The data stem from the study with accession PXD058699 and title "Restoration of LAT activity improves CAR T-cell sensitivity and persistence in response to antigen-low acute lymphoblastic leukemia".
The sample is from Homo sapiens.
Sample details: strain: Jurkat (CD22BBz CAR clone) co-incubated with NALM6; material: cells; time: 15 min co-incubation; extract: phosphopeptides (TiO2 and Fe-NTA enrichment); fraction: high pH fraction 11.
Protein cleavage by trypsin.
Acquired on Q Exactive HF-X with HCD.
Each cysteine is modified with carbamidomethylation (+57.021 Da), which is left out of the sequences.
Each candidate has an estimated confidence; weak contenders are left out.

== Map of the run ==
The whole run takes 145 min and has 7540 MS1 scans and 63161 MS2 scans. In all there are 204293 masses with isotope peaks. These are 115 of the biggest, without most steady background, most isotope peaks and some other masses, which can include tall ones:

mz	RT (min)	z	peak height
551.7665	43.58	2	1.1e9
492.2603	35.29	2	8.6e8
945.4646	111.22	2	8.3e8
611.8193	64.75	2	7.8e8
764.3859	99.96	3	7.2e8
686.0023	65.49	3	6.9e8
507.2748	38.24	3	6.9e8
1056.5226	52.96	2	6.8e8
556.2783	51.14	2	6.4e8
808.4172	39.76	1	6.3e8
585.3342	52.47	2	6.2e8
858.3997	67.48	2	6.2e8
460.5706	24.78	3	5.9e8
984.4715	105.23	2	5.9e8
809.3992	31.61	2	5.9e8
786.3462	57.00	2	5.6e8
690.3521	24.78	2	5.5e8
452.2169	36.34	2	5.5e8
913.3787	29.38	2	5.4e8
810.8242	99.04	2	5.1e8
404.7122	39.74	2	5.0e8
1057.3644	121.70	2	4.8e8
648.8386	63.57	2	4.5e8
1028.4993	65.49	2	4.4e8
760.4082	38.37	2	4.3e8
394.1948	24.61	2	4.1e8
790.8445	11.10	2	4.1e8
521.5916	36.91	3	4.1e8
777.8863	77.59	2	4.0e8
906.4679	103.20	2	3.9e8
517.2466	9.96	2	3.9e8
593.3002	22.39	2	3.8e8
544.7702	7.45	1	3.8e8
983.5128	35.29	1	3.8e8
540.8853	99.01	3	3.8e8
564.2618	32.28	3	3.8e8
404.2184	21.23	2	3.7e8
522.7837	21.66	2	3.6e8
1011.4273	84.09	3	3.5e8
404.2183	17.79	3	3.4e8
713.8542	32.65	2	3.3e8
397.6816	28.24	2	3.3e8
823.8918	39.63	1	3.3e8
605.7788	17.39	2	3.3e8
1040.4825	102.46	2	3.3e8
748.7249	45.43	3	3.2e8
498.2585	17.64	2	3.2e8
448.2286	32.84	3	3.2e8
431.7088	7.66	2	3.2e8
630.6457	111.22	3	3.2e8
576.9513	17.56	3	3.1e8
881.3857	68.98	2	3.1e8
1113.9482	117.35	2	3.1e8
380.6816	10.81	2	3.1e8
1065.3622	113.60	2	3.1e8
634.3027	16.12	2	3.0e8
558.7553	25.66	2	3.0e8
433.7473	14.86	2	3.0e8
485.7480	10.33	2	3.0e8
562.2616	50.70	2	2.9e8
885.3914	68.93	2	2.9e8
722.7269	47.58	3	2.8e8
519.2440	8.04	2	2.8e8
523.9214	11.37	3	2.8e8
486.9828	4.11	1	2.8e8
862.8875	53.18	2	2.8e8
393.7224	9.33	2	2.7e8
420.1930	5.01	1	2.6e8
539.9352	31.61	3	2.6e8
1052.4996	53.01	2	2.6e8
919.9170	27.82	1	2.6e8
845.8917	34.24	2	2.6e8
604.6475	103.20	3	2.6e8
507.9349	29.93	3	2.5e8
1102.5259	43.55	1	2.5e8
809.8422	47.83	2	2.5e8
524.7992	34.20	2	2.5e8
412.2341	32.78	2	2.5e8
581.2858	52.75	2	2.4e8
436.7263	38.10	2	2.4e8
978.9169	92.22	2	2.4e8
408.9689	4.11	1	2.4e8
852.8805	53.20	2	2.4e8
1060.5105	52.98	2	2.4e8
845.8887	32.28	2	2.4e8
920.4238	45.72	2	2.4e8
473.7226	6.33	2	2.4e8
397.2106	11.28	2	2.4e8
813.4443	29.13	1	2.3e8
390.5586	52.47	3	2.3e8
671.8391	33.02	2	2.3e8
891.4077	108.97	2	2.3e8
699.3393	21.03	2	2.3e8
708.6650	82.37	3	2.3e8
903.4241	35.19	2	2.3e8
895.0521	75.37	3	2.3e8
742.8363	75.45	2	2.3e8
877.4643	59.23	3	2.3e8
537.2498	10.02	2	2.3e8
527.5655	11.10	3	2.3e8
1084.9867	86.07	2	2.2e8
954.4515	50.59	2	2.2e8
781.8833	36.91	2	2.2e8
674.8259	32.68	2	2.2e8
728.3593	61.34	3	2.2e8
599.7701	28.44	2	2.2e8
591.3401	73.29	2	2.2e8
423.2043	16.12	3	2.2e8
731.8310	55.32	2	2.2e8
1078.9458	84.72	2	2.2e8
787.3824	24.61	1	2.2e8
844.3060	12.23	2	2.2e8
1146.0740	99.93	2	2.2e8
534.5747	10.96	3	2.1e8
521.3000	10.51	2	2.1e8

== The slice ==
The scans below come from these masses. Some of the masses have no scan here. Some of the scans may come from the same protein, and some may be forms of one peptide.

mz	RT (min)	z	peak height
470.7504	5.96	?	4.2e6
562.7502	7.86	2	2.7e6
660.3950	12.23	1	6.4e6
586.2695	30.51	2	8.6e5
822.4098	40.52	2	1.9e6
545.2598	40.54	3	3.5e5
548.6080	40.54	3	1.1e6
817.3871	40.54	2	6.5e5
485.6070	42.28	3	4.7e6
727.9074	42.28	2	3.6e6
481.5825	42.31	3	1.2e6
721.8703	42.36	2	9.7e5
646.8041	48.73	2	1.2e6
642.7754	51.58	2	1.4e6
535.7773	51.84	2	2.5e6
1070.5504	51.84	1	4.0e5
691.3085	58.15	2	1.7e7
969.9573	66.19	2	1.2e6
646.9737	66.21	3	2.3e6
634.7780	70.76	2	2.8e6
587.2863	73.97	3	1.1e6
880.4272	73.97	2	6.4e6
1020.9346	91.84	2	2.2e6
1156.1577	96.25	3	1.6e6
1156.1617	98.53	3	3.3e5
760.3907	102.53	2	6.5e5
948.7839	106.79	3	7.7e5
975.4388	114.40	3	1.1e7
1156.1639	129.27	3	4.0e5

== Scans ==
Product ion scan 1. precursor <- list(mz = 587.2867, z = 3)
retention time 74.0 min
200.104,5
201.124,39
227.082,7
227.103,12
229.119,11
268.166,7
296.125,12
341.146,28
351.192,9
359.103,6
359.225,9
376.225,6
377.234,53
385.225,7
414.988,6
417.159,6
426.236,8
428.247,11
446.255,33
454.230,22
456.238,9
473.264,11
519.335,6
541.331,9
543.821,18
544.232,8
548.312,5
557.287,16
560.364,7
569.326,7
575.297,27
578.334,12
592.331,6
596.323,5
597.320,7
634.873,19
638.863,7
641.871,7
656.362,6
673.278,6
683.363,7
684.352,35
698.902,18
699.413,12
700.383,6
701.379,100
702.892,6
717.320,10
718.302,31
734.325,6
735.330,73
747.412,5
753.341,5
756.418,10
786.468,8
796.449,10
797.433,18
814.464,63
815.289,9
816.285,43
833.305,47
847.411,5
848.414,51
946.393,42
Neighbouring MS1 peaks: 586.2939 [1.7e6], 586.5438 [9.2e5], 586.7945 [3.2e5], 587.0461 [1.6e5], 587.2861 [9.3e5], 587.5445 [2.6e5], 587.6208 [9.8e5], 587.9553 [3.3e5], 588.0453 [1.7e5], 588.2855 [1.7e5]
Labelled peaks: 377.234 -> y3 +PEK(+4), 544.232 -> y4 +S(ph), 673.278 -> y5 +E, 833.305 -> y6 +C, 417.159 -> y6(2+), 946.393 -> y7 +L, 229.119 -> b2 +DL, 701.379 -> b6, 351.192 -> b6(2+), 814.464 -> b7 +I, 359.225 -> y3-H2O, 446.255 -> y4-H3PO4, 575.297 -> y5-H3PO4, 735.330 -> y6-H3PO4, 815.289 -> y6-H2O, 816.285 -> y6-NH3, 848.414 -> y7-H3PO4, 569.326 -> b5-H2O, 683.363 -> b6-H2O, 684.352 -> b6-NH3, 796.449 -> b7-H2O, 797.433 -> b7-NH3, 201.124 -> a2, 786.468 -> a7, 227.103 -> internal PE, 341.146 -> internal PEN, 454.230 -> internal PENI, 473.264 -> internal K(+4)PEN
Likeliest peptide: DLK(+4)PENILCES(ph)PEK(+4) - 99%

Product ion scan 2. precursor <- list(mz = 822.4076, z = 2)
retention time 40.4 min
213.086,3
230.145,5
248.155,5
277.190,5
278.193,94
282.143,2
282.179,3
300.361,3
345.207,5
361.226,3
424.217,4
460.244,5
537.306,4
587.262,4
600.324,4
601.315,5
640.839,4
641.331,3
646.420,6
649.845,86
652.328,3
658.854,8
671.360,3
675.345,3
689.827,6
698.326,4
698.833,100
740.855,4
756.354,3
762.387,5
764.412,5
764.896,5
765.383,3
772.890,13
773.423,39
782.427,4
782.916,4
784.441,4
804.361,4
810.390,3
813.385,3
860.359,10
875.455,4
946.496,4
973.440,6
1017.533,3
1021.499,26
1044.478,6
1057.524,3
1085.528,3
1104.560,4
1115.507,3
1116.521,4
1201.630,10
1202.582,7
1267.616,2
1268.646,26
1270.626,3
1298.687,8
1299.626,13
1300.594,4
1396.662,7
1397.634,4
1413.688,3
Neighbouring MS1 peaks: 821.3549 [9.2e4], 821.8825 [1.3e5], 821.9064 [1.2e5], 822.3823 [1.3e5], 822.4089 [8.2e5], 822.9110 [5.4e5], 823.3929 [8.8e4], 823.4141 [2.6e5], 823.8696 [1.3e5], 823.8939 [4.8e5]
Labelled peaks: 278.193 -> y2 +PR(+6), 587.262 -> y5 +GAT(ph), 860.359 -> y8 +SGE, 973.440 -> y9 +L, 1044.478 -> y10 +A, 1115.507 -> y11 +A, 1299.626 -> y13 +PS, 1396.662 -> y14 +P, 698.833 -> y14(2+), 756.354 -> y15(2+) +D, 248.155 -> b2 +K(+4)D, 345.207 -> b3 +P, 600.324 -> b6 +PSA, 671.360 -> b7 +A, 784.441 -> b8 +L, 361.226 -> y3-H3PO4, 675.345 -> y7-H3PO4, 762.387 -> y8-H3PO4, 875.455 -> y9-H3PO4, 946.496 -> y10-H3PO4, 1017.533 -> y11-H3PO4, 1104.560 -> y12-H3PO4, 1201.630 -> y13-H3PO4, 601.315 -> y13-H3PO4(2+), 1298.687 -> y14-H3PO4, 649.845 -> y14-H3PO4(2+), 689.827 -> y14-H2O(2+), 1413.688 -> y15-H3PO4, 230.145 -> b2-H2O, 1268.646 -> b14-H3PO4, 773.423 -> precursor-H3PO4(2+), 813.385 -> precursor-H2O(2+), 213.086 -> internal DP, 282.143 -> internal PPS, 424.217 -> internal PPSAA, 537.306 -> internal PPSAAL
Likeliest peptide: K(+4)DPPSAALSGEGAT(ph)PR(+6) - 99%

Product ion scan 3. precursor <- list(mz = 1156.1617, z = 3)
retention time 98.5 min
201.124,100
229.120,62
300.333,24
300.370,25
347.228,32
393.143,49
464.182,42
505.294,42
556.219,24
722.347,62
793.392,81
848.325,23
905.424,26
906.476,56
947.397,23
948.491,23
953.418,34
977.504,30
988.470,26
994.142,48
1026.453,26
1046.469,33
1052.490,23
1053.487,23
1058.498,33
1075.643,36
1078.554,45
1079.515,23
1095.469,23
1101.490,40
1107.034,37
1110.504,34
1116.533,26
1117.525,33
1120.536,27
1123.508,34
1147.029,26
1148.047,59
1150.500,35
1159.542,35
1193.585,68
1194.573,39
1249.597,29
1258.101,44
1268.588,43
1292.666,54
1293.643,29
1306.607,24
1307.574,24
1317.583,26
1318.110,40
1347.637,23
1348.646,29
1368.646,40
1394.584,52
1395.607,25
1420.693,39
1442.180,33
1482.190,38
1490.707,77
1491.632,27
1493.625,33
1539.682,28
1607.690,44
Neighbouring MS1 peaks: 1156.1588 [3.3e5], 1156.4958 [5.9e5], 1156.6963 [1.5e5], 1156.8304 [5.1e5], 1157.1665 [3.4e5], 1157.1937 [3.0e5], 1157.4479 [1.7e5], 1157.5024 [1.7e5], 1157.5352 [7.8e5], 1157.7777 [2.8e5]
Labelled peaks: 722.347 -> y6, 793.392 -> y7 +A, 906.476 -> y8 +L, 977.504 -> y9 +A, 1078.554 -> y10 +T, 1193.585 -> y11 +D, 1292.666 -> y12 +V, 1420.693 -> y13 +Q, 1306.607 -> y23(2+), 229.120 -> b2 +DI, 1159.542 -> y21-H3PO4(2+), 953.418 -> b10-H3PO4, 1052.490 -> b11-H3PO4, 201.124 -> a2, 1123.508 -> precursor-H3PO4(3+), 1150.500 -> precursor-NH3(3+), 1053.487 -> b11-H3PO4 isotope
Likeliest peptide: DISEGGES(ph)PVVQS(ph)DEEEVQVDTALATSHTDR(+6) - 65%; alternatively DIS(ph)EGGESPVVQS(ph)DEEEVQVDTALATSHTDR(+6) - 25%
Too few site-determining ions to place the modification firmly.

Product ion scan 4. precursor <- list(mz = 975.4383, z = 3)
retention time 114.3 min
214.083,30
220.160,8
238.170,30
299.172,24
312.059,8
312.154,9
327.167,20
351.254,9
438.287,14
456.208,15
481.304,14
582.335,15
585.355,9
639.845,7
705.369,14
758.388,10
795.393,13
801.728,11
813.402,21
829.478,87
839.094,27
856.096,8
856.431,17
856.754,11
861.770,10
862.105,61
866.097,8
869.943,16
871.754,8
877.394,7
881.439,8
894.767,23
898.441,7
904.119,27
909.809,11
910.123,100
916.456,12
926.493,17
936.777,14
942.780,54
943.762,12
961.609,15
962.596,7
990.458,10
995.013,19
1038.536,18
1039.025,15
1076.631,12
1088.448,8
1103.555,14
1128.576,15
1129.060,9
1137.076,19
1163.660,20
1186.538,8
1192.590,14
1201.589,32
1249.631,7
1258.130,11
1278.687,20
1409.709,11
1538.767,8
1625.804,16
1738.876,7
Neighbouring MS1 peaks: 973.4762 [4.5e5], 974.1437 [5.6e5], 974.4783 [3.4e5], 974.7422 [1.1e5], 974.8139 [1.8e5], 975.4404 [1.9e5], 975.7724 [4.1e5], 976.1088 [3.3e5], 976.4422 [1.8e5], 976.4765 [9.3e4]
Labelled peaks: 238.170 -> y2 +SK(+4), 351.254 -> y3 +L, 438.287 -> y4 +S, 585.355 -> y5 +F, 829.478 -> y7 +PF, 961.609 -> y8 +K(+4), 481.304 -> y8(2+), 1076.631 -> y9 +D, 1163.660 -> y10 +S, 582.335 -> y10(2+), 1278.687 -> y11 +D, 639.845 -> y11(2+), 1409.709 -> y12 +M, 705.369 -> y12(2+), 1538.767 -> y13 +E, 1625.804 -> y14 +S, 813.402 -> y14(2+), 1738.876 -> y15 +L, 869.943 -> y15(2+), 926.493 -> y16(2+) +L, 995.013 -> y17(2+) +H, 1038.536 -> y18(2+) +S, 871.754 -> y22(3+), 312.059 -> b3 +SGS(ph), 220.160 -> y2-H2O, 1137.076 -> y20-H3PO4(2+), 1201.589 -> y21-H3PO4(2+), 1258.130 -> y22-H3PO4(2+), 214.083 -> b3-H3PO4, 327.167 -> b4-H3PO4, 456.208 -> b5-H3PO4, 1088.448 -> b10-H3PO4, 942.780 -> precursor-H3PO4(3+)
Likeliest peptide: SGS(ph)LES(ph)QSHLLSEMDSDK(+4)PFFSLSK(+4) - 80%; alternatively S(ph)GSLES(ph)QSHLLSEMDSDK(+4)PFFSLSK(+4) - 10%; alternatively SGS(ph)LESQS(ph)HLLSEMDSDK(+4)PFFSLSK(+4) - 5%
Too few site-determining ions to place the modification firmly.

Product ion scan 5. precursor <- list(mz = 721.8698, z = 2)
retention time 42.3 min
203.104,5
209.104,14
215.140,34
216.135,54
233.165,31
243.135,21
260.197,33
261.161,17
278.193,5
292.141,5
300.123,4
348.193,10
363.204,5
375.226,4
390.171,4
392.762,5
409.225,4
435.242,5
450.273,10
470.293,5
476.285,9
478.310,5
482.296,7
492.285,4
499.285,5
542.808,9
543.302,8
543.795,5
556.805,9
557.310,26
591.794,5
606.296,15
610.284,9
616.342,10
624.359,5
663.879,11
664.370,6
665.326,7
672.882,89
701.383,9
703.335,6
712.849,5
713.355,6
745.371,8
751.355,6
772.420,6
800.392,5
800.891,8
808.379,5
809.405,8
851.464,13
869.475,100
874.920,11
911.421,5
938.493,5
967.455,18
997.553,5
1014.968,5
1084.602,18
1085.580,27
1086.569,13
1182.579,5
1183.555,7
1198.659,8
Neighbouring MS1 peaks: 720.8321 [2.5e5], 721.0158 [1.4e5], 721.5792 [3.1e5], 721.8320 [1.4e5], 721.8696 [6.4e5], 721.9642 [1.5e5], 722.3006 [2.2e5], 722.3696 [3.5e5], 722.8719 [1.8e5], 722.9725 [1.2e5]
Labelled peaks: 260.197 -> y2 +LK, 375.226 -> y3 +D, 967.455 -> y8, 1182.579 -> y10 +SK, 591.794 -> y10(2+), 665.326 -> y11(2+) +F, 261.161 -> b2 +LF, 348.193 -> b3 +S, 476.285 -> b4 +K, 1183.555 -> b10, 701.383 -> y6-H3PO4, 772.420 -> y7-H3PO4, 869.475 -> y8-H3PO4, 435.242 -> y8-H3PO4(2+), 499.285 -> y9-H3PO4(2+), 1084.602 -> y10-H3PO4, 542.808 -> y10-H3PO4(2+), 616.342 -> y11-H3PO4(2+), 1198.659 -> b11-H3PO4, 233.165 -> a2, 672.882 -> precursor-H3PO4(2+), 713.355 -> precursor-NH3(2+), 216.135 -> internal SK, 363.204 -> internal FSK
Likeliest peptide: LFSKPAS(ph)KEDLK - 99%

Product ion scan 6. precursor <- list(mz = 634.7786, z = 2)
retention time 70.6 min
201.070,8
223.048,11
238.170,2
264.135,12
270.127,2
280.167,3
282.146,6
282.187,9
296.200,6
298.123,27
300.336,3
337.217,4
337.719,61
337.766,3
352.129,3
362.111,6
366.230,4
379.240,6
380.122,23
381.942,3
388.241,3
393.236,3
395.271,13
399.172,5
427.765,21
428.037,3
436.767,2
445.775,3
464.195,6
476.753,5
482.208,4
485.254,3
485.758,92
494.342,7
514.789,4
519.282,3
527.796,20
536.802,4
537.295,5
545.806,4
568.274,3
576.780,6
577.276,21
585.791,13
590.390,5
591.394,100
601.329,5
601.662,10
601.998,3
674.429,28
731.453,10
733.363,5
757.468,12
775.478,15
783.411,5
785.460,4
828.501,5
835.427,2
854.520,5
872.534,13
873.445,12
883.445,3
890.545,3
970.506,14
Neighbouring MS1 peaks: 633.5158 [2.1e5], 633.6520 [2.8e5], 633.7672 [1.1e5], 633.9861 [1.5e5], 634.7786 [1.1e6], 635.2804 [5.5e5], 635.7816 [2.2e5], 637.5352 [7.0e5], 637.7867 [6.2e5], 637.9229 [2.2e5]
Labelled peaks: 282.187 -> y2 +TR(+6), 395.271 -> y3 +L, 494.342 -> y4 +V, 591.394 -> y5 +P, 296.200 -> y5(2+), 970.506 -> y8 +PTT(ph), 485.758 -> y8(2+), 674.429 -> y6-H3PO4, 337.719 -> y6-H3PO4(2+), 775.478 -> y7-H3PO4, 388.241 -> y7-H3PO4(2+), 872.534 -> y8-H3PO4, 436.767 -> y8-H3PO4(2+), 476.753 -> y8-H2O(2+), 201.070 -> b2-H3PO4, 298.123 -> b3-H3PO4, 399.172 -> b4-H3PO4, 585.791 -> precursor-H3PO4(2+), 362.111 -> internal PTT(ph)-H2O, 380.122 -> internal PTT(ph)
Likeliest peptide: S(ph)MPTT(ph)PVLTR(+6) - 99%

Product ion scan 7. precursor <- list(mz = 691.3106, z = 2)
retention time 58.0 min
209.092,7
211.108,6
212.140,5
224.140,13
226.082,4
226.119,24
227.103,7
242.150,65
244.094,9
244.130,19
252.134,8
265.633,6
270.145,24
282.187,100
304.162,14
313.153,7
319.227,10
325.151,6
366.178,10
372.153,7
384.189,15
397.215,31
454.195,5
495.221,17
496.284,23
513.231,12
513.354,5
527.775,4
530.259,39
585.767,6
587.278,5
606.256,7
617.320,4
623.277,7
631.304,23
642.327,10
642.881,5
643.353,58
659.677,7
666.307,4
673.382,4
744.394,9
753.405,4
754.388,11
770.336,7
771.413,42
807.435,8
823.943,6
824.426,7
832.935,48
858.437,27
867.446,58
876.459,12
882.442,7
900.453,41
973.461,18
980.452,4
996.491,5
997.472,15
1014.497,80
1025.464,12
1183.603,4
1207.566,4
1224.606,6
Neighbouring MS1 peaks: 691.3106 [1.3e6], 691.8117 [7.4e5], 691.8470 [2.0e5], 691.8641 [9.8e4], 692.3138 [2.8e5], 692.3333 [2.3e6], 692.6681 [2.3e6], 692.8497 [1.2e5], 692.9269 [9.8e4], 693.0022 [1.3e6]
Labelled peaks: 282.187 -> y2 +TR(+6), 397.215 -> y3 +D, 496.284 -> y4 +V, 643.353 -> y5 +F, 771.413 -> y6 +Q, 900.453 -> y7 +E, 1014.497 -> y8 +N, 753.405 -> y6-H2O, 754.388 -> y6-NH3, 882.442 -> y7-H2O, 996.491 -> y8-H2O, 997.472 -> y8-NH3, 270.145 -> b3-H3PO4, 384.189 -> b4-H3PO4, 513.231 -> b5-H3PO4, 642.327 -> precursor-H3PO4(2+), 226.082 -> internal NE-H2O, 244.094 -> internal NE, 372.153 -> internal NEQ
Likeliest peptide: SS(ph)INEQFVDTR(+6) - 65%; alternatively S(ph)SINEQFVDTR(+6) - 30%
Too few site-determining ions to place the modification firmly.

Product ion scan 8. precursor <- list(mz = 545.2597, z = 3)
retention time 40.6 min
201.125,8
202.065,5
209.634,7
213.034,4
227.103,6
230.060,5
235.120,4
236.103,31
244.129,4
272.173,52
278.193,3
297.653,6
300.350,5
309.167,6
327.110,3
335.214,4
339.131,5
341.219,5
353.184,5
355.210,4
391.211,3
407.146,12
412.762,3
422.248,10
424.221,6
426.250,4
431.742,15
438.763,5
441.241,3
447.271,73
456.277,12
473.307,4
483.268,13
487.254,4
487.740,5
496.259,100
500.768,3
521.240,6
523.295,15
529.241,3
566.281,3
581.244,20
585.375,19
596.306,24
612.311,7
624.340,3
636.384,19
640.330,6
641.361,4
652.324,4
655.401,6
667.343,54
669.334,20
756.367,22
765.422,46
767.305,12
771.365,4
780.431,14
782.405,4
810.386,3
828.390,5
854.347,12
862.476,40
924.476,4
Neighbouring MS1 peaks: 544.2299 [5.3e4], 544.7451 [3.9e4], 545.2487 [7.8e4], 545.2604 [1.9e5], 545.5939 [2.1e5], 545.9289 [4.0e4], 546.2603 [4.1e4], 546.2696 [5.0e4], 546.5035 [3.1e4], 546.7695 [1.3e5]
Labelled peaks: 272.173 -> y2 +PR, 581.244 -> y5 +GAT(ph), 767.305 -> y7 +GE, 854.347 -> y8 +S, 244.129 -> b2 +KD, 596.306 -> b6, 667.343 -> b7 +A, 780.431 -> b8 +L, 924.476 -> b10 +SG, 355.210 -> y3-H3PO4, 426.250 -> y4-H3PO4, 483.268 -> y5-H3PO4, 612.311 -> y6-H3PO4, 669.334 -> y7-H3PO4, 756.367 -> y8-H3PO4, 227.103 -> b2-NH3, 353.184 -> internal PPSA, 424.221 -> internal PPSAA
Likeliest peptide: KDPPSAALSGEGAT(ph)PR - 99%

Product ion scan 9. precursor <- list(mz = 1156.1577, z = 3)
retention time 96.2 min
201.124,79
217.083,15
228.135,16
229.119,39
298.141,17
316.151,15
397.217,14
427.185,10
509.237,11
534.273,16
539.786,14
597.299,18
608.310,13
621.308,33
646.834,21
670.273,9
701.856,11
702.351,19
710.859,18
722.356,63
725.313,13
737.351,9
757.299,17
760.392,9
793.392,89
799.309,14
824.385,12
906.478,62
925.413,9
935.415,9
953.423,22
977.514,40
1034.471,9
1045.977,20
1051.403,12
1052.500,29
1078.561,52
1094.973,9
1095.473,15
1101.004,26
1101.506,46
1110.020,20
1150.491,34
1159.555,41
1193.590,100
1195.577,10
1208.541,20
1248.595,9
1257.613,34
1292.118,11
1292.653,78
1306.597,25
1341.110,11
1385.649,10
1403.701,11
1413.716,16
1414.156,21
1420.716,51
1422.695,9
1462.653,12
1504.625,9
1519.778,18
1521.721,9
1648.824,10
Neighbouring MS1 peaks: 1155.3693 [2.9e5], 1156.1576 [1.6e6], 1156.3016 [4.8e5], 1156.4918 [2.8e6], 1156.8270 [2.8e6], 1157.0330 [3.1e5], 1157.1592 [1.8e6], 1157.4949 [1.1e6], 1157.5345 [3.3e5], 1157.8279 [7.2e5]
Labelled peaks: 397.217 -> y3 +TDR(+6), 534.273 -> y4 +H, 621.308 -> y5 +S, 722.356 -> y6 +T, 793.392 -> y7 +A, 906.478 -> y8 +L, 977.514 -> y9 +A, 1078.561 -> y10 +T, 539.786 -> y10(2+), 1193.590 -> y11 +D, 597.299 -> y11(2+), 1292.653 -> y12 +V, 646.834 -> y12(2+), 1420.716 -> y13 +Q, 710.859 -> y13(2+), 1519.778 -> y14 +V, 760.392 -> y14(2+), 1648.824 -> y15 +E, 1094.973 -> y19(2+), 1208.541 -> y21(2+) +VQ, 1306.597 -> y23(2+) +PV, 229.119 -> b2 +DI, 316.151 -> b3 +S, 1051.403 -> b10, 1403.701 -> y13-NH3, 701.856 -> y13-H2O(2+), 702.351 -> y13-NH3(2+), 1045.977 -> y19-H3PO4(2+), 1110.020 -> y20-H3PO4(2+), 1159.555 -> y21-H3PO4(2+), 1257.613 -> y23-H3PO4(2+), 1341.110 -> y24-H3PO4(2+), 1462.653 -> y27-H3PO4(2+), 298.141 -> b3-H2O, 427.185 -> b4-H2O, 670.273 -> b7-H2O, 757.299 -> b8-H3PO4, 953.423 -> b10-H3PO4, 1052.500 -> b11-H3PO4, 201.124 -> a2, 1150.491 -> precursor-NH3(3+), 217.083 -> internal SE, 228.135 -> internal VQ, 1095.473 -> y19(2+) isotope
Likeliest peptide: DISEGGES(ph)PVVQS(ph)DEEEVQVDTALATSHTDR(+6) - 99%

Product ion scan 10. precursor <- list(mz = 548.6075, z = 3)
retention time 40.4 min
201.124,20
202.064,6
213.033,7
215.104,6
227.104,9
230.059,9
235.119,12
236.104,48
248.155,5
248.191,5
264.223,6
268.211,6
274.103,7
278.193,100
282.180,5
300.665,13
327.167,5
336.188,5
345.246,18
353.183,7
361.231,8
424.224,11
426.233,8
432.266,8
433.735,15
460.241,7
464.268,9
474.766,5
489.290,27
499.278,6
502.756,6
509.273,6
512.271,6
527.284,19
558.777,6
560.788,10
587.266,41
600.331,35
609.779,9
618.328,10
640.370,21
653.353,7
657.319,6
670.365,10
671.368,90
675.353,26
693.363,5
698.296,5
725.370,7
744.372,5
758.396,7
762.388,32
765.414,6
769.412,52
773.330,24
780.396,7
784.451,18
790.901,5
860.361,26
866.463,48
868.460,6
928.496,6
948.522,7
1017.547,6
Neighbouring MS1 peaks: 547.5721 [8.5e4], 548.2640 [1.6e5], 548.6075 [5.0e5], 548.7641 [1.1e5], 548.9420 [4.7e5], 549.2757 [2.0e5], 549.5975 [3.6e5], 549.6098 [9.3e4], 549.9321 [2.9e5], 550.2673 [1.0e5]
The same neutral mass as scan 2, in a different charge state and at about the same time. The peaks in common include scan 2's b2, b6, b7, b8, y2, y5 and y8.
Labelled peaks: 278.193 -> y2 +PR(+6), 587.266 -> y5 +GAT(ph), 773.330 -> y7 +GE, 860.361 -> y8 +S, 248.155 -> b2 +K(+4)D, 600.331 -> b6, 300.665 -> b6(2+), 671.368 -> b7 +A, 336.188 -> b7(2+), 784.451 -> b8 +L, 361.231 -> y3-H3PO4, 432.266 -> y4-H3PO4, 489.290 -> y5-H3PO4, 618.328 -> y6-H3PO4, 698.296 -> y6-H2O, 675.353 -> y7-H3PO4, 762.388 -> y8-H3PO4, 1017.547 -> y11-H3PO4, 509.273 -> y11-H3PO4(2+), 512.271 -> b5-NH3, 653.353 -> b7-H2O, 201.124 -> internal LS, 274.103 -> internal SGE, 327.167 -> internal PSAA, 353.183 -> internal PPSA, 527.284 -> internal PSAALS
Likeliest peptide: K(+4)DPPSAALSGEGAT(ph)PR(+6) - 99%

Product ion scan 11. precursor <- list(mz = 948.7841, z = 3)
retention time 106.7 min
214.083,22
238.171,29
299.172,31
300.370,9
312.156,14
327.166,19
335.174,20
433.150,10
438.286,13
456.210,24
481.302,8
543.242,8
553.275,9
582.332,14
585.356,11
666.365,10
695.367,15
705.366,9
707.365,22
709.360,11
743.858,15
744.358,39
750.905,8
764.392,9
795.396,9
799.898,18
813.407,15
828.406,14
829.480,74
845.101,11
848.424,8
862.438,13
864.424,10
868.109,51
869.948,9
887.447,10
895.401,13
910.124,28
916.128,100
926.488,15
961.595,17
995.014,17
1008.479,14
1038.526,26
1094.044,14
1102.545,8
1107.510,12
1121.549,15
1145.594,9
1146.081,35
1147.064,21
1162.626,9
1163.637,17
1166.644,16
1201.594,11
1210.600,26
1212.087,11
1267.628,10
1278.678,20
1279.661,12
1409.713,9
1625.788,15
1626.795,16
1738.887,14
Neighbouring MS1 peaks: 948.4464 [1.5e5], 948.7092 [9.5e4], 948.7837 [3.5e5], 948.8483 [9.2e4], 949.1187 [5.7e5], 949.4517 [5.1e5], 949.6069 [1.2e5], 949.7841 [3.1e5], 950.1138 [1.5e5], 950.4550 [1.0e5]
Labelled peaks: 238.171 -> y2 +SK(+4), 438.286 -> y4 +SL, 585.356 -> y5 +F, 829.480 -> y7 +PF, 961.595 -> y8 +K(+4), 481.302 -> y8(2+), 582.332 -> y10(2+) +SD, 1278.678 -> y11 +D, 1409.713 -> y12 +M, 705.366 -> y12(2+), 1625.788 -> y14 +SE, 813.407 -> y14(2+), 1738.887 -> y15 +L, 869.948 -> y15(2+), 926.488 -> y16(2+) +L, 995.014 -> y17(2+) +H, 1038.526 -> y18(2+) +S, 1146.081 -> y20(2+) +SQ, 1210.600 -> y21(2+) +E, 845.101 -> y22(3+) +L, 1094.044 -> y19-NH3(2+), 1201.594 -> y21-H2O(2+), 214.083 -> b3-H3PO4, 327.166 -> b4-H3PO4, 456.210 -> b5-H3PO4, 543.242 -> b6-H3PO4, 895.401 -> b9-H3PO4, 1008.479 -> b10-H3PO4, 1121.549 -> b11-H3PO4, 916.128 -> precursor-H3PO4(3+), 1626.795 -> y14 isotope
Likeliest peptide: SGS(ph)LESQSHLLSEMDSDK(+4)PFFSLSK(+4) - 70%; alternatively S(ph)GSLESQSHLLSEMDSDK(+4)PFFSLSK(+4) - 25%
Too few site-determining ions to place the modification firmly.

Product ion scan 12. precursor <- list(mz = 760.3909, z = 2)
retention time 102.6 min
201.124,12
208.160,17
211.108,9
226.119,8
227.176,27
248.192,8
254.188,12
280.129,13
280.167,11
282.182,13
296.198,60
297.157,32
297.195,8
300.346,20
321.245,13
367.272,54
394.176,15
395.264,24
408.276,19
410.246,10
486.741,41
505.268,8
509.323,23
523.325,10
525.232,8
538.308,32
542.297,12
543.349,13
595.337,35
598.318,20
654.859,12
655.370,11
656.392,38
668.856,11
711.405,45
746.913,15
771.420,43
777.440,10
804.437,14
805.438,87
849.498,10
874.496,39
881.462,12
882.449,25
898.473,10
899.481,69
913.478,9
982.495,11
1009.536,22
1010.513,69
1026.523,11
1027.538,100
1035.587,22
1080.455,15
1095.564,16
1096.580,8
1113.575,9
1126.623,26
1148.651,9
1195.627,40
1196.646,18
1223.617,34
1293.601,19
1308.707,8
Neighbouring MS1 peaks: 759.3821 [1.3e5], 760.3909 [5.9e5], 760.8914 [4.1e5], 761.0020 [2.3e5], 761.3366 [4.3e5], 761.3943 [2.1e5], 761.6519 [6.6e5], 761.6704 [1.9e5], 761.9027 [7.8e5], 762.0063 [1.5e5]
Labelled peaks: 321.245 -> y3 +GLK(+4), 408.276 -> y4 +S, 509.323 -> y5 +T, 656.392 -> y6 +F, 771.420 -> y7 +D, 899.481 -> y8 +Q, 1027.538 -> y9 +Q, 1293.601 -> y11 +S(ph)V, 227.176 -> b2 +LL, 394.176 -> b3 +S(ph), 881.462 -> y8-H2O, 882.449 -> y8-NH3, 1009.536 -> y9-H2O, 1010.513 -> y9-NH3, 505.268 -> y9-H2O(2+), 1195.627 -> y11-H3PO4, 598.318 -> y11-H3PO4(2+), 1308.707 -> y12-H3PO4, 654.859 -> y12-H3PO4(2+), 296.198 -> b3-H3PO4, 395.264 -> b4-H3PO4, 523.325 -> b5-H3PO4, 913.478 -> b8-H3PO4, 711.405 -> precursor-H3PO4(2+)
Likeliest peptide: LLS(ph)VQQDFTSGLK(+4) - 99%

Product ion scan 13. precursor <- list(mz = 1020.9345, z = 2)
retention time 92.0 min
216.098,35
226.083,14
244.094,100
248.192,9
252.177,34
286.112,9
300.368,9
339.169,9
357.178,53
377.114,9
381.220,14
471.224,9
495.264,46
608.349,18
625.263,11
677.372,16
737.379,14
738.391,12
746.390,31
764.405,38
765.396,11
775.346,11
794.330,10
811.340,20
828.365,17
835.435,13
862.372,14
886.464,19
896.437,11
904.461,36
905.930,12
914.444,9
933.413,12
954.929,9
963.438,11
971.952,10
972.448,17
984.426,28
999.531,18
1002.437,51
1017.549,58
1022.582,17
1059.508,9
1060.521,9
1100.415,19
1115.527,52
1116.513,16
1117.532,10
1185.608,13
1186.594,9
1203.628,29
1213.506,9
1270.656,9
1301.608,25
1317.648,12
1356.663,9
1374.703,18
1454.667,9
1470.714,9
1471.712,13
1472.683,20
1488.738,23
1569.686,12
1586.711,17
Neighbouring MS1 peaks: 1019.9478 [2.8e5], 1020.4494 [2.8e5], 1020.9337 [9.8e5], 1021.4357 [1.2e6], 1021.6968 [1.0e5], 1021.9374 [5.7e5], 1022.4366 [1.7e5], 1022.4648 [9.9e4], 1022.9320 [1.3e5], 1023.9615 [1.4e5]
Labelled peaks: 252.177 -> y2 +AR(+6), 381.220 -> y3 +E, 495.264 -> y4 +N, 608.349 -> y5 +I, 775.346 -> y6 +S(ph), 862.372 -> y7 +S, 933.413 -> y8 +A, 1100.415 -> y9 +S(ph), 1213.506 -> y10 +I, 244.094 -> b2 +NE, 357.178 -> b3 +I, 471.224 -> b4 +N, 828.365 -> b7 +GNW, 677.372 -> y6-H3PO4, 764.405 -> y7-H3PO4, 835.435 -> y8-H3PO4, 1002.437 -> y9-H3PO4, 1115.527 -> y10-H3PO4, 1301.608 -> y11-H3PO4, 1586.711 -> y14-H3PO4, 226.083 -> b2-H2O, 339.169 -> b3-H2O, 625.263 -> b6-NH3, 811.340 -> b7-NH3, 216.098 -> a2, 971.952 -> precursor-H3PO4(2+), 972.448 -> precursor-H3PO4(2+) isotope
Likeliest peptide: NEINGNWIS(ph)ASS(ph)INEAR(+6) - 99%

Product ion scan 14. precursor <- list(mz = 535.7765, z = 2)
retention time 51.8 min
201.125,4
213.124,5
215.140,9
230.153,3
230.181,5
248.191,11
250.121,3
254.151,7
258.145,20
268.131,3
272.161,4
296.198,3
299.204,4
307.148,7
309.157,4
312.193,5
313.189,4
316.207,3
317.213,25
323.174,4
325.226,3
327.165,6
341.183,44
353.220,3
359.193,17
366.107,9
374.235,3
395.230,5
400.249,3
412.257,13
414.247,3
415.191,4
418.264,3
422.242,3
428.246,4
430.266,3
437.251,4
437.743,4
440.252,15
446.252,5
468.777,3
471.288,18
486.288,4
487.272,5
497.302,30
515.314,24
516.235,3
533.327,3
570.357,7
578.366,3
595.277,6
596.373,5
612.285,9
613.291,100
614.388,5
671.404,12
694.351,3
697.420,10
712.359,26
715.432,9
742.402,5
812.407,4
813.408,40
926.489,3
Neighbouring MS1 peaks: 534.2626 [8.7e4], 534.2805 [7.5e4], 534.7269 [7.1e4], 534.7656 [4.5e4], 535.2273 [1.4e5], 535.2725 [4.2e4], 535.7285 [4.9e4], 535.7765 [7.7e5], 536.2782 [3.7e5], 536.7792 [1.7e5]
Labelled peaks: 248.191 -> y2 +PK(+4), 415.191 -> y3 +S(ph), 516.235 -> y4 +T, 613.291 -> y5 +P, 307.148 -> y5(2+), 712.359 -> y6 +V, 813.408 -> y7 +T, 926.489 -> y8 +L, 258.145 -> b3 +SGL, 359.193 -> b4 +T, 230.181 -> y2-H2O, 317.213 -> y3-H3PO4, 418.264 -> y4-H3PO4, 515.314 -> y5-H3PO4, 595.277 -> y5-H2O, 614.388 -> y6-H3PO4, 694.351 -> y6-H2O, 715.432 -> y7-H3PO4, 341.183 -> b4-H2O, 440.252 -> b5-H2O, 230.153 -> a3, 201.125 -> internal TV, 215.140 -> internal LT, 254.151 -> internal GLT-H2O, 272.161 -> internal GLT, 366.107 -> internal PTS(ph)
Likeliest peptide: SGLTVPTS(ph)PK(+4) - 99%

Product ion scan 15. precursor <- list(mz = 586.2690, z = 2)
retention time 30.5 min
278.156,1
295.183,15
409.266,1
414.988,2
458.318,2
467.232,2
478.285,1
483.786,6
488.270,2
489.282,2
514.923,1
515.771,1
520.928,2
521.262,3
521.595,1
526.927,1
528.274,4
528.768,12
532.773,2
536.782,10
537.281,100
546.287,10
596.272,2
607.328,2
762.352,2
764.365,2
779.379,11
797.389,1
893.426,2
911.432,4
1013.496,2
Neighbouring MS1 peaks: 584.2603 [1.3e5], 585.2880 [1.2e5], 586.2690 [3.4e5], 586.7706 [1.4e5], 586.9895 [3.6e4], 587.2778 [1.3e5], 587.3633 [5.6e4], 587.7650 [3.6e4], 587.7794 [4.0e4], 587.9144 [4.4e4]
Labelled peaks: 295.183 -> y3 +GGR(+6), 467.232 -> y5 +GD, 596.272 -> y6 +E, 409.266 -> b3 +R(+6)FV, 278.156 -> y3-NH3, 764.365 -> y8-H3PO4, 911.432 -> y9-H3PO4, 478.285 -> b4-H3PO4, 607.328 -> b5-H3PO4, 779.379 -> b7-H3PO4, 893.426 -> b9-H3PO4, 537.281 -> precursor-H3PO4(2+)
Likeliest peptide: R(+6)FVS(ph)EGDGGR(+6) - 99%

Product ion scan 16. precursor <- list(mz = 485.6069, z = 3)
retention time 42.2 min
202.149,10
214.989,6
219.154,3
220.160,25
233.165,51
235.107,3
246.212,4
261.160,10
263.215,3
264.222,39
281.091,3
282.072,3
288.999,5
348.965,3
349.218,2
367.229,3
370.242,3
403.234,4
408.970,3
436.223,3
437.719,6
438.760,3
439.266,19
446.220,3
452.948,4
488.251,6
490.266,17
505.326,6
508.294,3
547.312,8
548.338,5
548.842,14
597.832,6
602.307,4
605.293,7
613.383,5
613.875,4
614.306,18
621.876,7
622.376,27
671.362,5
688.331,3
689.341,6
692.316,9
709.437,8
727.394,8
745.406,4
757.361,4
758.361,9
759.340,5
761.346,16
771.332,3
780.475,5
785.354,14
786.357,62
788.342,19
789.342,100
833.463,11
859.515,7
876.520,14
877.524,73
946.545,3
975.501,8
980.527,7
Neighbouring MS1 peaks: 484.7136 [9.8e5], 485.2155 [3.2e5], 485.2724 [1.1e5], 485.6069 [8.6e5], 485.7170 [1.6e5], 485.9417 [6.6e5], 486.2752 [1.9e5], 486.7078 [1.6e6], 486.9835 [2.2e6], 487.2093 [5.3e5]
Relative to scan 5, this peptide measures about 12.07 Da heavier. Recurring here: scan 5's b2. Shifted by that mass, divided by the ion's charge: that scan's y10(2+) to 597.832, y11(2+) to 671.362.
Labelled peaks: 264.222 -> y2 +LK(+4), 508.294 -> y4 +ED, 975.501 -> y8, 488.251 -> y8(2+), 597.832 -> y10(2+) +SK(+4), 671.362 -> y11(2+) +F, 261.160 -> b2 +LF, 246.212 -> y2-H2O, 709.437 -> y6-H3PO4, 780.475 -> y7-H3PO4, 877.524 -> y8-H3PO4, 439.266 -> y8-H3PO4(2+), 505.326 -> y9-H3PO4(2+), 548.842 -> y10-H3PO4(2+), 622.376 -> y11-H3PO4(2+), 547.312 -> b10-H3PO4(2+), 233.165 -> a2, 452.948 -> precursor-H3PO4(3+), 349.218 -> internal FSK(+4)-H2O, 367.229 -> internal FSK(+4)
Likeliest peptide: LFSK(+4)PAS(ph)K(+4)EDLK(+4) - 99%

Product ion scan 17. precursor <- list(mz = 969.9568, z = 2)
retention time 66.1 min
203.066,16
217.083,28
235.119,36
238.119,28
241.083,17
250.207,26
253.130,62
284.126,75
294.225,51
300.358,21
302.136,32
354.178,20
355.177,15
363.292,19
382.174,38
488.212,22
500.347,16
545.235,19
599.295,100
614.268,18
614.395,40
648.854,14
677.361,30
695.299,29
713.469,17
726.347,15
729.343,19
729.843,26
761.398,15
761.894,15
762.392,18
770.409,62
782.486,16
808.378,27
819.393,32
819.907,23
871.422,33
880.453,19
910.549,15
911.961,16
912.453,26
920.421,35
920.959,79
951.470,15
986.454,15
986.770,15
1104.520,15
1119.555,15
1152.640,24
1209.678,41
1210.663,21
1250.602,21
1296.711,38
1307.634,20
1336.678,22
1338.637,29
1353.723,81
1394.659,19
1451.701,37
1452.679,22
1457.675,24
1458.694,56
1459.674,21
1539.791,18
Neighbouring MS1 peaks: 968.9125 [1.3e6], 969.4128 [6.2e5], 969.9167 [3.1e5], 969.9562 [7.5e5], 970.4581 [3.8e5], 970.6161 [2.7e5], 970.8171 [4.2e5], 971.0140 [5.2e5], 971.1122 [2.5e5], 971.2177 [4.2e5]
Labelled peaks: 250.207 -> y2 +VK(+4), 363.292 -> y3 +L, 500.347 -> y4 +H, 614.395 -> y5 +N, 713.469 -> y6 +V, 880.453 -> y7 +S(ph), 1250.602 -> y11, 1307.634 -> y12 +G, 1394.659 -> y13 +S, 1451.701 -> y14 +G, 726.347 -> y14(2+), 819.393 -> y15(2+) +W, 912.453 -> y17(2+) +SV, 203.066 -> b2 +DS, 302.136 -> b3 +V, 488.212 -> b4 +W, 545.235 -> b5 +G, 782.486 -> y7-H3PO4, 910.549 -> y8-H3PO4, 1119.555 -> y9-NH3, 1152.640 -> y11-H3PO4, 1209.678 -> y12-H3PO4, 1296.711 -> y13-H3PO4, 648.854 -> y13-H3PO4(2+), 1353.723 -> y14-H3PO4, 677.361 -> y14-H3PO4(2+), 1539.791 -> y15-H3PO4, 770.409 -> y15-H3PO4(2+), 284.126 -> b3-H2O, 614.268 -> b6-H2O, 920.959 -> precursor-H3PO4(2+)
Likeliest peptide: DSVWGSGGGQQS(ph)VNHLVK(+4) - 99%

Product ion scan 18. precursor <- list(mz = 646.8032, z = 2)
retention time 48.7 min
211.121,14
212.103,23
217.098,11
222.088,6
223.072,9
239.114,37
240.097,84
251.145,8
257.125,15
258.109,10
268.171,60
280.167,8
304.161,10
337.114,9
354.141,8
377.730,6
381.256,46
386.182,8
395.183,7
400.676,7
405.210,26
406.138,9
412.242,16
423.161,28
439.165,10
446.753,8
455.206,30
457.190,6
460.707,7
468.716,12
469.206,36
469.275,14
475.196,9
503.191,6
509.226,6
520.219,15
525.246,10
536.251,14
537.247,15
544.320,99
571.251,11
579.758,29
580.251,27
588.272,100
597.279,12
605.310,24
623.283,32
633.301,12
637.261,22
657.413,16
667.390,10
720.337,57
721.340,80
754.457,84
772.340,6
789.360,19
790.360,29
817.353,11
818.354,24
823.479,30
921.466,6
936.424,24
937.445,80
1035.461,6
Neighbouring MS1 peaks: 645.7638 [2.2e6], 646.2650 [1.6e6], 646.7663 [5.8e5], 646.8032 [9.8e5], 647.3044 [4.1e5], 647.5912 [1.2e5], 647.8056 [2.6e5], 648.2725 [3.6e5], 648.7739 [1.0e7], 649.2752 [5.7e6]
Labelled peaks: 268.171 -> y2 +SR(+6), 381.256 -> y3 +I, 544.320 -> y4 +Y, 754.457 -> y6 +PI, 377.730 -> y6(2+), 258.109 -> b2 +EQ, 251.145 -> y2-NH3, 823.479 -> y7-H3PO4, 412.242 -> y7-H3PO4(2+), 240.097 -> b2-H2O, 354.141 -> b3-H2O
Likeliest peptide: EQNS(ph)PIYISR(+6) - 99%

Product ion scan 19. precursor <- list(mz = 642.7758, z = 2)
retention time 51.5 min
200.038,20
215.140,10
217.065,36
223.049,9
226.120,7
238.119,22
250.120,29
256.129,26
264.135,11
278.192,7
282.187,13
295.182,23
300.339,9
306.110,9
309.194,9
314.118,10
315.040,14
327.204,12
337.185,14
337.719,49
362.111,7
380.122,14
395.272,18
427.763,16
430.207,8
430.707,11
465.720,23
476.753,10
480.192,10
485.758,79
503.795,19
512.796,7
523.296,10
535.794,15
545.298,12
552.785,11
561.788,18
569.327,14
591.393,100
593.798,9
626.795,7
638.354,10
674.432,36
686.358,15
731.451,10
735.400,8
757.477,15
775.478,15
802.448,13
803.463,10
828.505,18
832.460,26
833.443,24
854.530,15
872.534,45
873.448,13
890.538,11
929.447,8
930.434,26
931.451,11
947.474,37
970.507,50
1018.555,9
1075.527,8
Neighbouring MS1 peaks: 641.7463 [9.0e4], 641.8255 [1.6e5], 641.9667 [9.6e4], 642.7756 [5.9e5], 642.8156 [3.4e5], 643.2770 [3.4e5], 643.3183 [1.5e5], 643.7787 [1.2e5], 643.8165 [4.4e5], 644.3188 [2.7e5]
Relative to scan 6, this peptide measures about 15.99 Da heavier. Shared peaks include that scan's y2, y3, y5, y8 and y8(2+).
Labelled peaks: 282.187 -> y2 +TR(+6), 395.272 -> y3 +L, 591.393 -> y5 +PV, 873.448 -> y7 +TT(ph), 970.507 -> y8 +P, 485.758 -> y8(2+), 315.040 -> b2 +S(ph)M(ox), 674.432 -> y6-H3PO4, 337.719 -> y6-H3PO4(2+), 775.478 -> y7-H3PO4, 872.534 -> y8-H3PO4, 476.753 -> y8-H2O(2+), 217.065 -> b2-H3PO4, 314.118 -> b3-H3PO4, 215.140 -> internal LT, 362.111 -> internal PTT(ph)-H2O, 380.122 -> internal PTT(ph)
Likeliest peptide: S(ph)M(ox)PTT(ph)PVLTR(+6) - 98%

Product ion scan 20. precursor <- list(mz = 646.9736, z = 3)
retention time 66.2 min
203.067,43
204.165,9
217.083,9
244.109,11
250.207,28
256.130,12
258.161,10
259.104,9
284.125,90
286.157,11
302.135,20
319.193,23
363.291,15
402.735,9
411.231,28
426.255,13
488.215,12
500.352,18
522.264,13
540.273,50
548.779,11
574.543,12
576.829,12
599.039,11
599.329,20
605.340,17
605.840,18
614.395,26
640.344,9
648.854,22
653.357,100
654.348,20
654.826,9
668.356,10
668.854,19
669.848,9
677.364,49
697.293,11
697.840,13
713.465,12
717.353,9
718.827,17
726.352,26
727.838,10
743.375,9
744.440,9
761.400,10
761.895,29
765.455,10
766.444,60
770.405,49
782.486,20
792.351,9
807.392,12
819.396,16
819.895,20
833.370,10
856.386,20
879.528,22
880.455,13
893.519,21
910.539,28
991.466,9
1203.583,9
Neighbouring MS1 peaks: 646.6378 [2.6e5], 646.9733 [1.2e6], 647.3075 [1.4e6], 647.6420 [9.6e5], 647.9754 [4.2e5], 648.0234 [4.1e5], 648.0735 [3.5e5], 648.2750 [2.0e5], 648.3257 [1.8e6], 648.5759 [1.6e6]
The same neutral mass as scan 17, in a different charge state and at about the same time. Recurring here: that scan's y2, y3, y4, y5, y6, y7, y14(2+) and y15(2+).
Labelled peaks: 250.207 -> y2 +VK(+4), 363.291 -> y3 +L, 500.352 -> y4 +H, 614.395 -> y5 +N, 713.465 -> y6 +V, 880.455 -> y7 +S(ph), 697.840 -> y13(2+), 726.352 -> y14(2+) +G, 819.396 -> y15(2+) +W, 203.067 -> b2 +DS, 302.135 -> b3 +V, 488.215 -> b4 +W, 782.486 -> y7-H3PO4, 910.539 -> y8-H3PO4, 576.829 -> y11-H3PO4(2+), 605.340 -> y12-H3PO4(2+), 648.854 -> y13-H3PO4(2+), 677.364 -> y14-H3PO4(2+), 717.353 -> y14-H2O(2+), 770.405 -> y15-H3PO4(2+), 284.125 -> b3-H2O, 244.109 -> internal WG, 258.161 -> internal VW-CO, 259.104 -> internal GSGG, 286.157 -> internal VW, 605.840 -> y12-H3PO4(2+) isotope, 819.895 -> y15(2+) isotope
Likeliest peptide: DSVWGSGGGQQS(ph)VNHLVK(+4) - 99%

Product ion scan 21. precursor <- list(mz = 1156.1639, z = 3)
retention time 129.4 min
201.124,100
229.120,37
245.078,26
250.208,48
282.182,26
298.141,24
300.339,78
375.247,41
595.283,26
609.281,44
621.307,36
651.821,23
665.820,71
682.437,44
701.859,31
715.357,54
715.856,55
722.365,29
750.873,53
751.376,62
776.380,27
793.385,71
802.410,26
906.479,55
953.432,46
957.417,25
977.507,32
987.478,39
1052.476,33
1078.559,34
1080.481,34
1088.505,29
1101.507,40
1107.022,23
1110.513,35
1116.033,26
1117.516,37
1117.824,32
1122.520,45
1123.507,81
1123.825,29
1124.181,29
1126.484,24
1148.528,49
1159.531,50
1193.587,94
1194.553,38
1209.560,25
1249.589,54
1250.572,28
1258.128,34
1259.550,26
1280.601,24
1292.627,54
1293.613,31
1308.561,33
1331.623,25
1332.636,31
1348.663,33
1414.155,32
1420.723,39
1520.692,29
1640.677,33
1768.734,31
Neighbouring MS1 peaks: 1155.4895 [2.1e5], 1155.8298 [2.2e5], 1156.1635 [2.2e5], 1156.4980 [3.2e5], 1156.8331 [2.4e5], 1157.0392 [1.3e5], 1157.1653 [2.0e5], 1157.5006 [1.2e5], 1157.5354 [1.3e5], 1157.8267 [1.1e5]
Same precursor as scan 9, but 33 min later. The peaks in common include that scan's y5, y6, y7, y8, y9, y10, y11 and y13.
Labelled peaks: 621.307 -> y5, 722.365 -> y6 +T, 793.385 -> y7 +A, 906.479 -> y8 +L, 977.507 -> y9 +A, 1078.559 -> y10 +T, 1193.587 -> y11 +D, 1420.723 -> y13 +QV, 1117.824 -> y30(3+), 229.120 -> b2 +DI, 701.859 -> y13-H2O(2+), 751.376 -> y14-H2O(2+), 1159.531 -> y21-H3PO4(2+), 298.141 -> b3-H2O, 953.432 -> b10-H3PO4, 1052.476 -> b11-H3PO4, 201.124 -> a2, 1123.507 -> precursor-H3PO4(3+)
Likeliest peptide: DISEGGES(ph)PVVQS(ph)DEEEVQVDTALATSHTDR(+6) - 65%; alternatively DIS(ph)EGGESPVVQS(ph)DEEEVQVDTALATSHTDR(+6) - 20%
Too few site-determining ions to place the modification firmly.

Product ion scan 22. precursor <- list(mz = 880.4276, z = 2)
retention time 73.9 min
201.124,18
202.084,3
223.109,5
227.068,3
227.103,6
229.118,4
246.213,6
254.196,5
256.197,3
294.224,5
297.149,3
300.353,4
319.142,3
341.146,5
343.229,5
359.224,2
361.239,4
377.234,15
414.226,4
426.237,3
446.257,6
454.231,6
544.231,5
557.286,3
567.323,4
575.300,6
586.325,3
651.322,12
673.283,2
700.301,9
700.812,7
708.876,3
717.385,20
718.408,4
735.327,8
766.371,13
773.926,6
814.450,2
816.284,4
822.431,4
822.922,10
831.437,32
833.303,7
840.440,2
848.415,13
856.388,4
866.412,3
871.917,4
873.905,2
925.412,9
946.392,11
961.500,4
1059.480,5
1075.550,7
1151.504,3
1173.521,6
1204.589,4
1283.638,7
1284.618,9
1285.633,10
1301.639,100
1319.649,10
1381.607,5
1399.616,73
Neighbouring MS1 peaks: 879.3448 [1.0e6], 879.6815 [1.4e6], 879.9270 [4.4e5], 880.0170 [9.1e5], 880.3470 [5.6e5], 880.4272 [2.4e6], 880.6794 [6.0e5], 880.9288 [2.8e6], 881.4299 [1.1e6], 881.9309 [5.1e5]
Same neutral mass as scan 1, in a different charge state and at about the same time. Recurring here: that scan's b2, y3, y4, y5, y6 and y7.
Labelled peaks: 377.234 -> y3 +PEK(+4), 544.231 -> y4 +S(ph), 673.283 -> y5 +E, 833.303 -> y6 +C, 946.392 -> y7 +L, 1059.480 -> y8 +I, 1173.521 -> y9 +N, 1399.616 -> y11 +PE, 700.301 -> y11(2+), 766.371 -> y12(2+) +K(+4), 822.922 -> y13(2+) +L, 229.118 -> b2 +DL, 361.239 -> b3 +K(+4), 359.224 -> y3-H2O, 446.257 -> y4-H3PO4, 575.300 -> y5-H3PO4, 735.327 -> y6-H3PO4, 816.284 -> y6-NH3, 848.415 -> y7-H3PO4, 961.500 -> y8-H3PO4, 1075.550 -> y9-H3PO4, 1204.589 -> y10-H3PO4, 1301.639 -> y11-H3PO4, 1381.607 -> y11-H2O, 651.322 -> y11-H3PO4(2+), 717.385 -> y12-H3PO4(2+), 773.926 -> y13-H3PO4(2+), 343.229 -> b3-H2O, 1285.633 -> b11-H3PO4, 201.124 -> a2, 831.437 -> precursor-H3PO4(2+), 871.917 -> precursor-NH3(2+), 227.103 -> internal PE, 246.213 -> internal LK(+4), 341.146 -> internal PEN, 454.231 -> internal PENI
Likeliest peptide: DLK(+4)PENILCES(ph)PEK(+4) - 99%

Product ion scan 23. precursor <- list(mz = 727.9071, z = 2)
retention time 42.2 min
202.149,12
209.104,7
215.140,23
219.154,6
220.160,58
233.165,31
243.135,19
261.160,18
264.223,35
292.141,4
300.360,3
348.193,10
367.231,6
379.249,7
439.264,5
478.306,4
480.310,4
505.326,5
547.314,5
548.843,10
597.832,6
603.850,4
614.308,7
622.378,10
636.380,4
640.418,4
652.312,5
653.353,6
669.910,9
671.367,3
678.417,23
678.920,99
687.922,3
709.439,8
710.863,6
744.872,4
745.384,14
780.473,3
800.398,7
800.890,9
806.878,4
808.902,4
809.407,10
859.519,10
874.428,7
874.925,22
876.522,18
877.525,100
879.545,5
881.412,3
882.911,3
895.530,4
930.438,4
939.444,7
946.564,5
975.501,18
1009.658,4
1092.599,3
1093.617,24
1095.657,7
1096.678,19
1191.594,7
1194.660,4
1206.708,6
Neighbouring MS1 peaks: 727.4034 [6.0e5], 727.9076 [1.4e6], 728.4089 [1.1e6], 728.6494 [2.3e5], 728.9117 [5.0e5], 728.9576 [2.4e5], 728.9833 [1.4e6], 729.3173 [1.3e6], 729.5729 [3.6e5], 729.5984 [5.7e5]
The same neutral mass as scan 16, in a different charge state and at about the same time. Shared peaks include scan 16's b2, y2, y8, y10(2+) and y11(2+).
Labelled peaks: 264.223 -> y2 +LK(+4), 379.249 -> y3 +D, 640.418 -> y5 +K(+4)E, 975.501 -> y8 +PAS(ph), 1194.660 -> y10 +SK(+4), 597.832 -> y10(2+), 671.367 -> y11(2+) +F, 261.160 -> b2 +LF, 348.193 -> b3 +S, 480.310 -> b4 +K(+4), 1191.594 -> b10, 709.439 -> y6-H3PO4, 780.473 -> y7-H3PO4, 877.525 -> y8-H3PO4, 439.264 -> y8-H3PO4(2+), 1009.658 -> y9-H3PO4, 505.326 -> y9-H3PO4(2+), 1096.678 -> y10-H3PO4, 548.843 -> y10-H3PO4(2+), 622.378 -> y11-H3PO4(2+), 1093.617 -> b10-H3PO4, 547.314 -> b10-H3PO4(2+), 1206.708 -> b11-H3PO4, 603.850 -> b11-H3PO4(2+), 233.165 -> a2, 678.920 -> precursor-H3PO4(2+), 202.149 -> internal SK(+4)-H2O, 220.160 -> internal SK(+4), 367.231 -> internal FSK(+4)
Likeliest peptide: LFSK(+4)PAS(ph)K(+4)EDLK(+4) - 99%

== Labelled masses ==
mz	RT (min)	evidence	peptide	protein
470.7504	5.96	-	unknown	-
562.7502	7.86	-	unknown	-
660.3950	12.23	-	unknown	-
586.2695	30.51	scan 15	R(+6)FVS(ph)EGDGGR(+6)	PDCD4
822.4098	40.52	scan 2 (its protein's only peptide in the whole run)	K(+4)DPPSAALSGEGAT(ph)PR(+6)	PER1 (rests on one peptide)
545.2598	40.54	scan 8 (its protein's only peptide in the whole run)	KDPPSAALSGEGAT(ph)PR	PER1 (rests on one peptide)
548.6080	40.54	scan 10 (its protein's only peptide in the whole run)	K(+4)DPPSAALSGEGAT(ph)PR(+6)	PER1 (rests on one peptide)
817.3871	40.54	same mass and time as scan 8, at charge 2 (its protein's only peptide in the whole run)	KDPPSAALSGEGAT(ph)PR	PER1 (rests on one peptide)
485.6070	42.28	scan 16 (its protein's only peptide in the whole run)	LFSK(+4)PAS(ph)K(+4)EDLK(+4)	KDM3A (rests on one peptide)
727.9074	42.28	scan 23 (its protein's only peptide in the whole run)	LFSK(+4)PAS(ph)K(+4)EDLK(+4)	KDM3A (rests on one peptide)
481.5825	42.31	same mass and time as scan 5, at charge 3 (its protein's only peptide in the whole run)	LFSKPAS(ph)KEDLK	KDM3A (rests on one peptide)
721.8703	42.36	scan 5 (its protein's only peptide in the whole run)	LFSKPAS(ph)KEDLK	KDM3A (rests on one peptide)
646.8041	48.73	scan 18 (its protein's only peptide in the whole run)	EQNS(ph)PIYISR(+6)	LIN7A (or a close relative) (rests on one peptide)
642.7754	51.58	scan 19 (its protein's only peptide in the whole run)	S(ph)M(ox)PTT(ph)PVLTR(+6)	FRMD4B (rests on one peptide)
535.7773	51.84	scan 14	SGLTVPTS(ph)PK(+4)	PDCD4
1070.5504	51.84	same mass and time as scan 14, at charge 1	SGLTVPTS(ph)PK(+4)	PDCD4
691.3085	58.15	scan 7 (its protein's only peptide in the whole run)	SS(ph)INEQFVDTR(+6) (site uncertain)	FRMD4B (rests on one peptide)
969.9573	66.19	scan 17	DSVWGSGGGQQS(ph)VNHLVK(+4)	PDCD4
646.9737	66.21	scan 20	DSVWGSGGGQQS(ph)VNHLVK(+4)	PDCD4
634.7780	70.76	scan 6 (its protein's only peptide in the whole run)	S(ph)MPTT(ph)PVLTR(+6)	FRMD4B (rests on one peptide)
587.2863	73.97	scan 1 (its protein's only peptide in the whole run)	DLK(+4)PENILCES(ph)PEK(+4)	MKNK1 (rests on one peptide)
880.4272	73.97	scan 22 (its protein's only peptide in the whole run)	DLK(+4)PENILCES(ph)PEK(+4)	MKNK1 (rests on one peptide)
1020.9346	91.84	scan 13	NEINGNWIS(ph)ASS(ph)INEAR(+6)	PDCD4
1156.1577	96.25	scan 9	DISEGGES(ph)PVVQS(ph)DEEEVQVDTALATSHTDR(+6)	DTNBP1
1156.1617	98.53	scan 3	DISEGGES(ph)PVVQS(ph)DEEEVQVDTALATSHTDR(+6) (site uncertain)	DTNBP1
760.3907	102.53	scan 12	LLS(ph)VQQDFTSGLK(+4)	DTNBP1
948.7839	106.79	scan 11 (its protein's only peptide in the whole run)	SGS(ph)LESQSHLLSEMDSDK(+4)PFFSLSK(+4) (site uncertain)	FRMD4B (rests on one peptide)
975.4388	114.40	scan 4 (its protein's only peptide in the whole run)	SGS(ph)LES(ph)QSHLLSEMDSDK(+4)PFFSLSK(+4) (site uncertain)	FRMD4B (rests on one peptide)
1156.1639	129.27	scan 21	DISEGGES(ph)PVVQS(ph)DEEEVQVDTALATSHTDR(+6) (site uncertain)	DTNBP1

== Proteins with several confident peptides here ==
- Scans 3, 9, 12 and 21: 2 peptides of Dysbindin (DTNBP1, Q96EV8). These scans cover residues 9-21 and 309-339 of its 351 residues.
- Scans 4, 6, 7, 11 and 19: 3 peptides of FERM domain-containing protein 4B (FRMD4B, Q9Y2L6). These scans cover residues 627-637, 662-671 and 692-716 of its 1034 residues.
- Scans 13, 14, 15, 17 and 20: 4 peptides of Programmed cell death protein 4 (PDCD4, Q53EL6). These scans cover residues 38-54, 87-96, 312-329 and 454-463 of its 469 residues.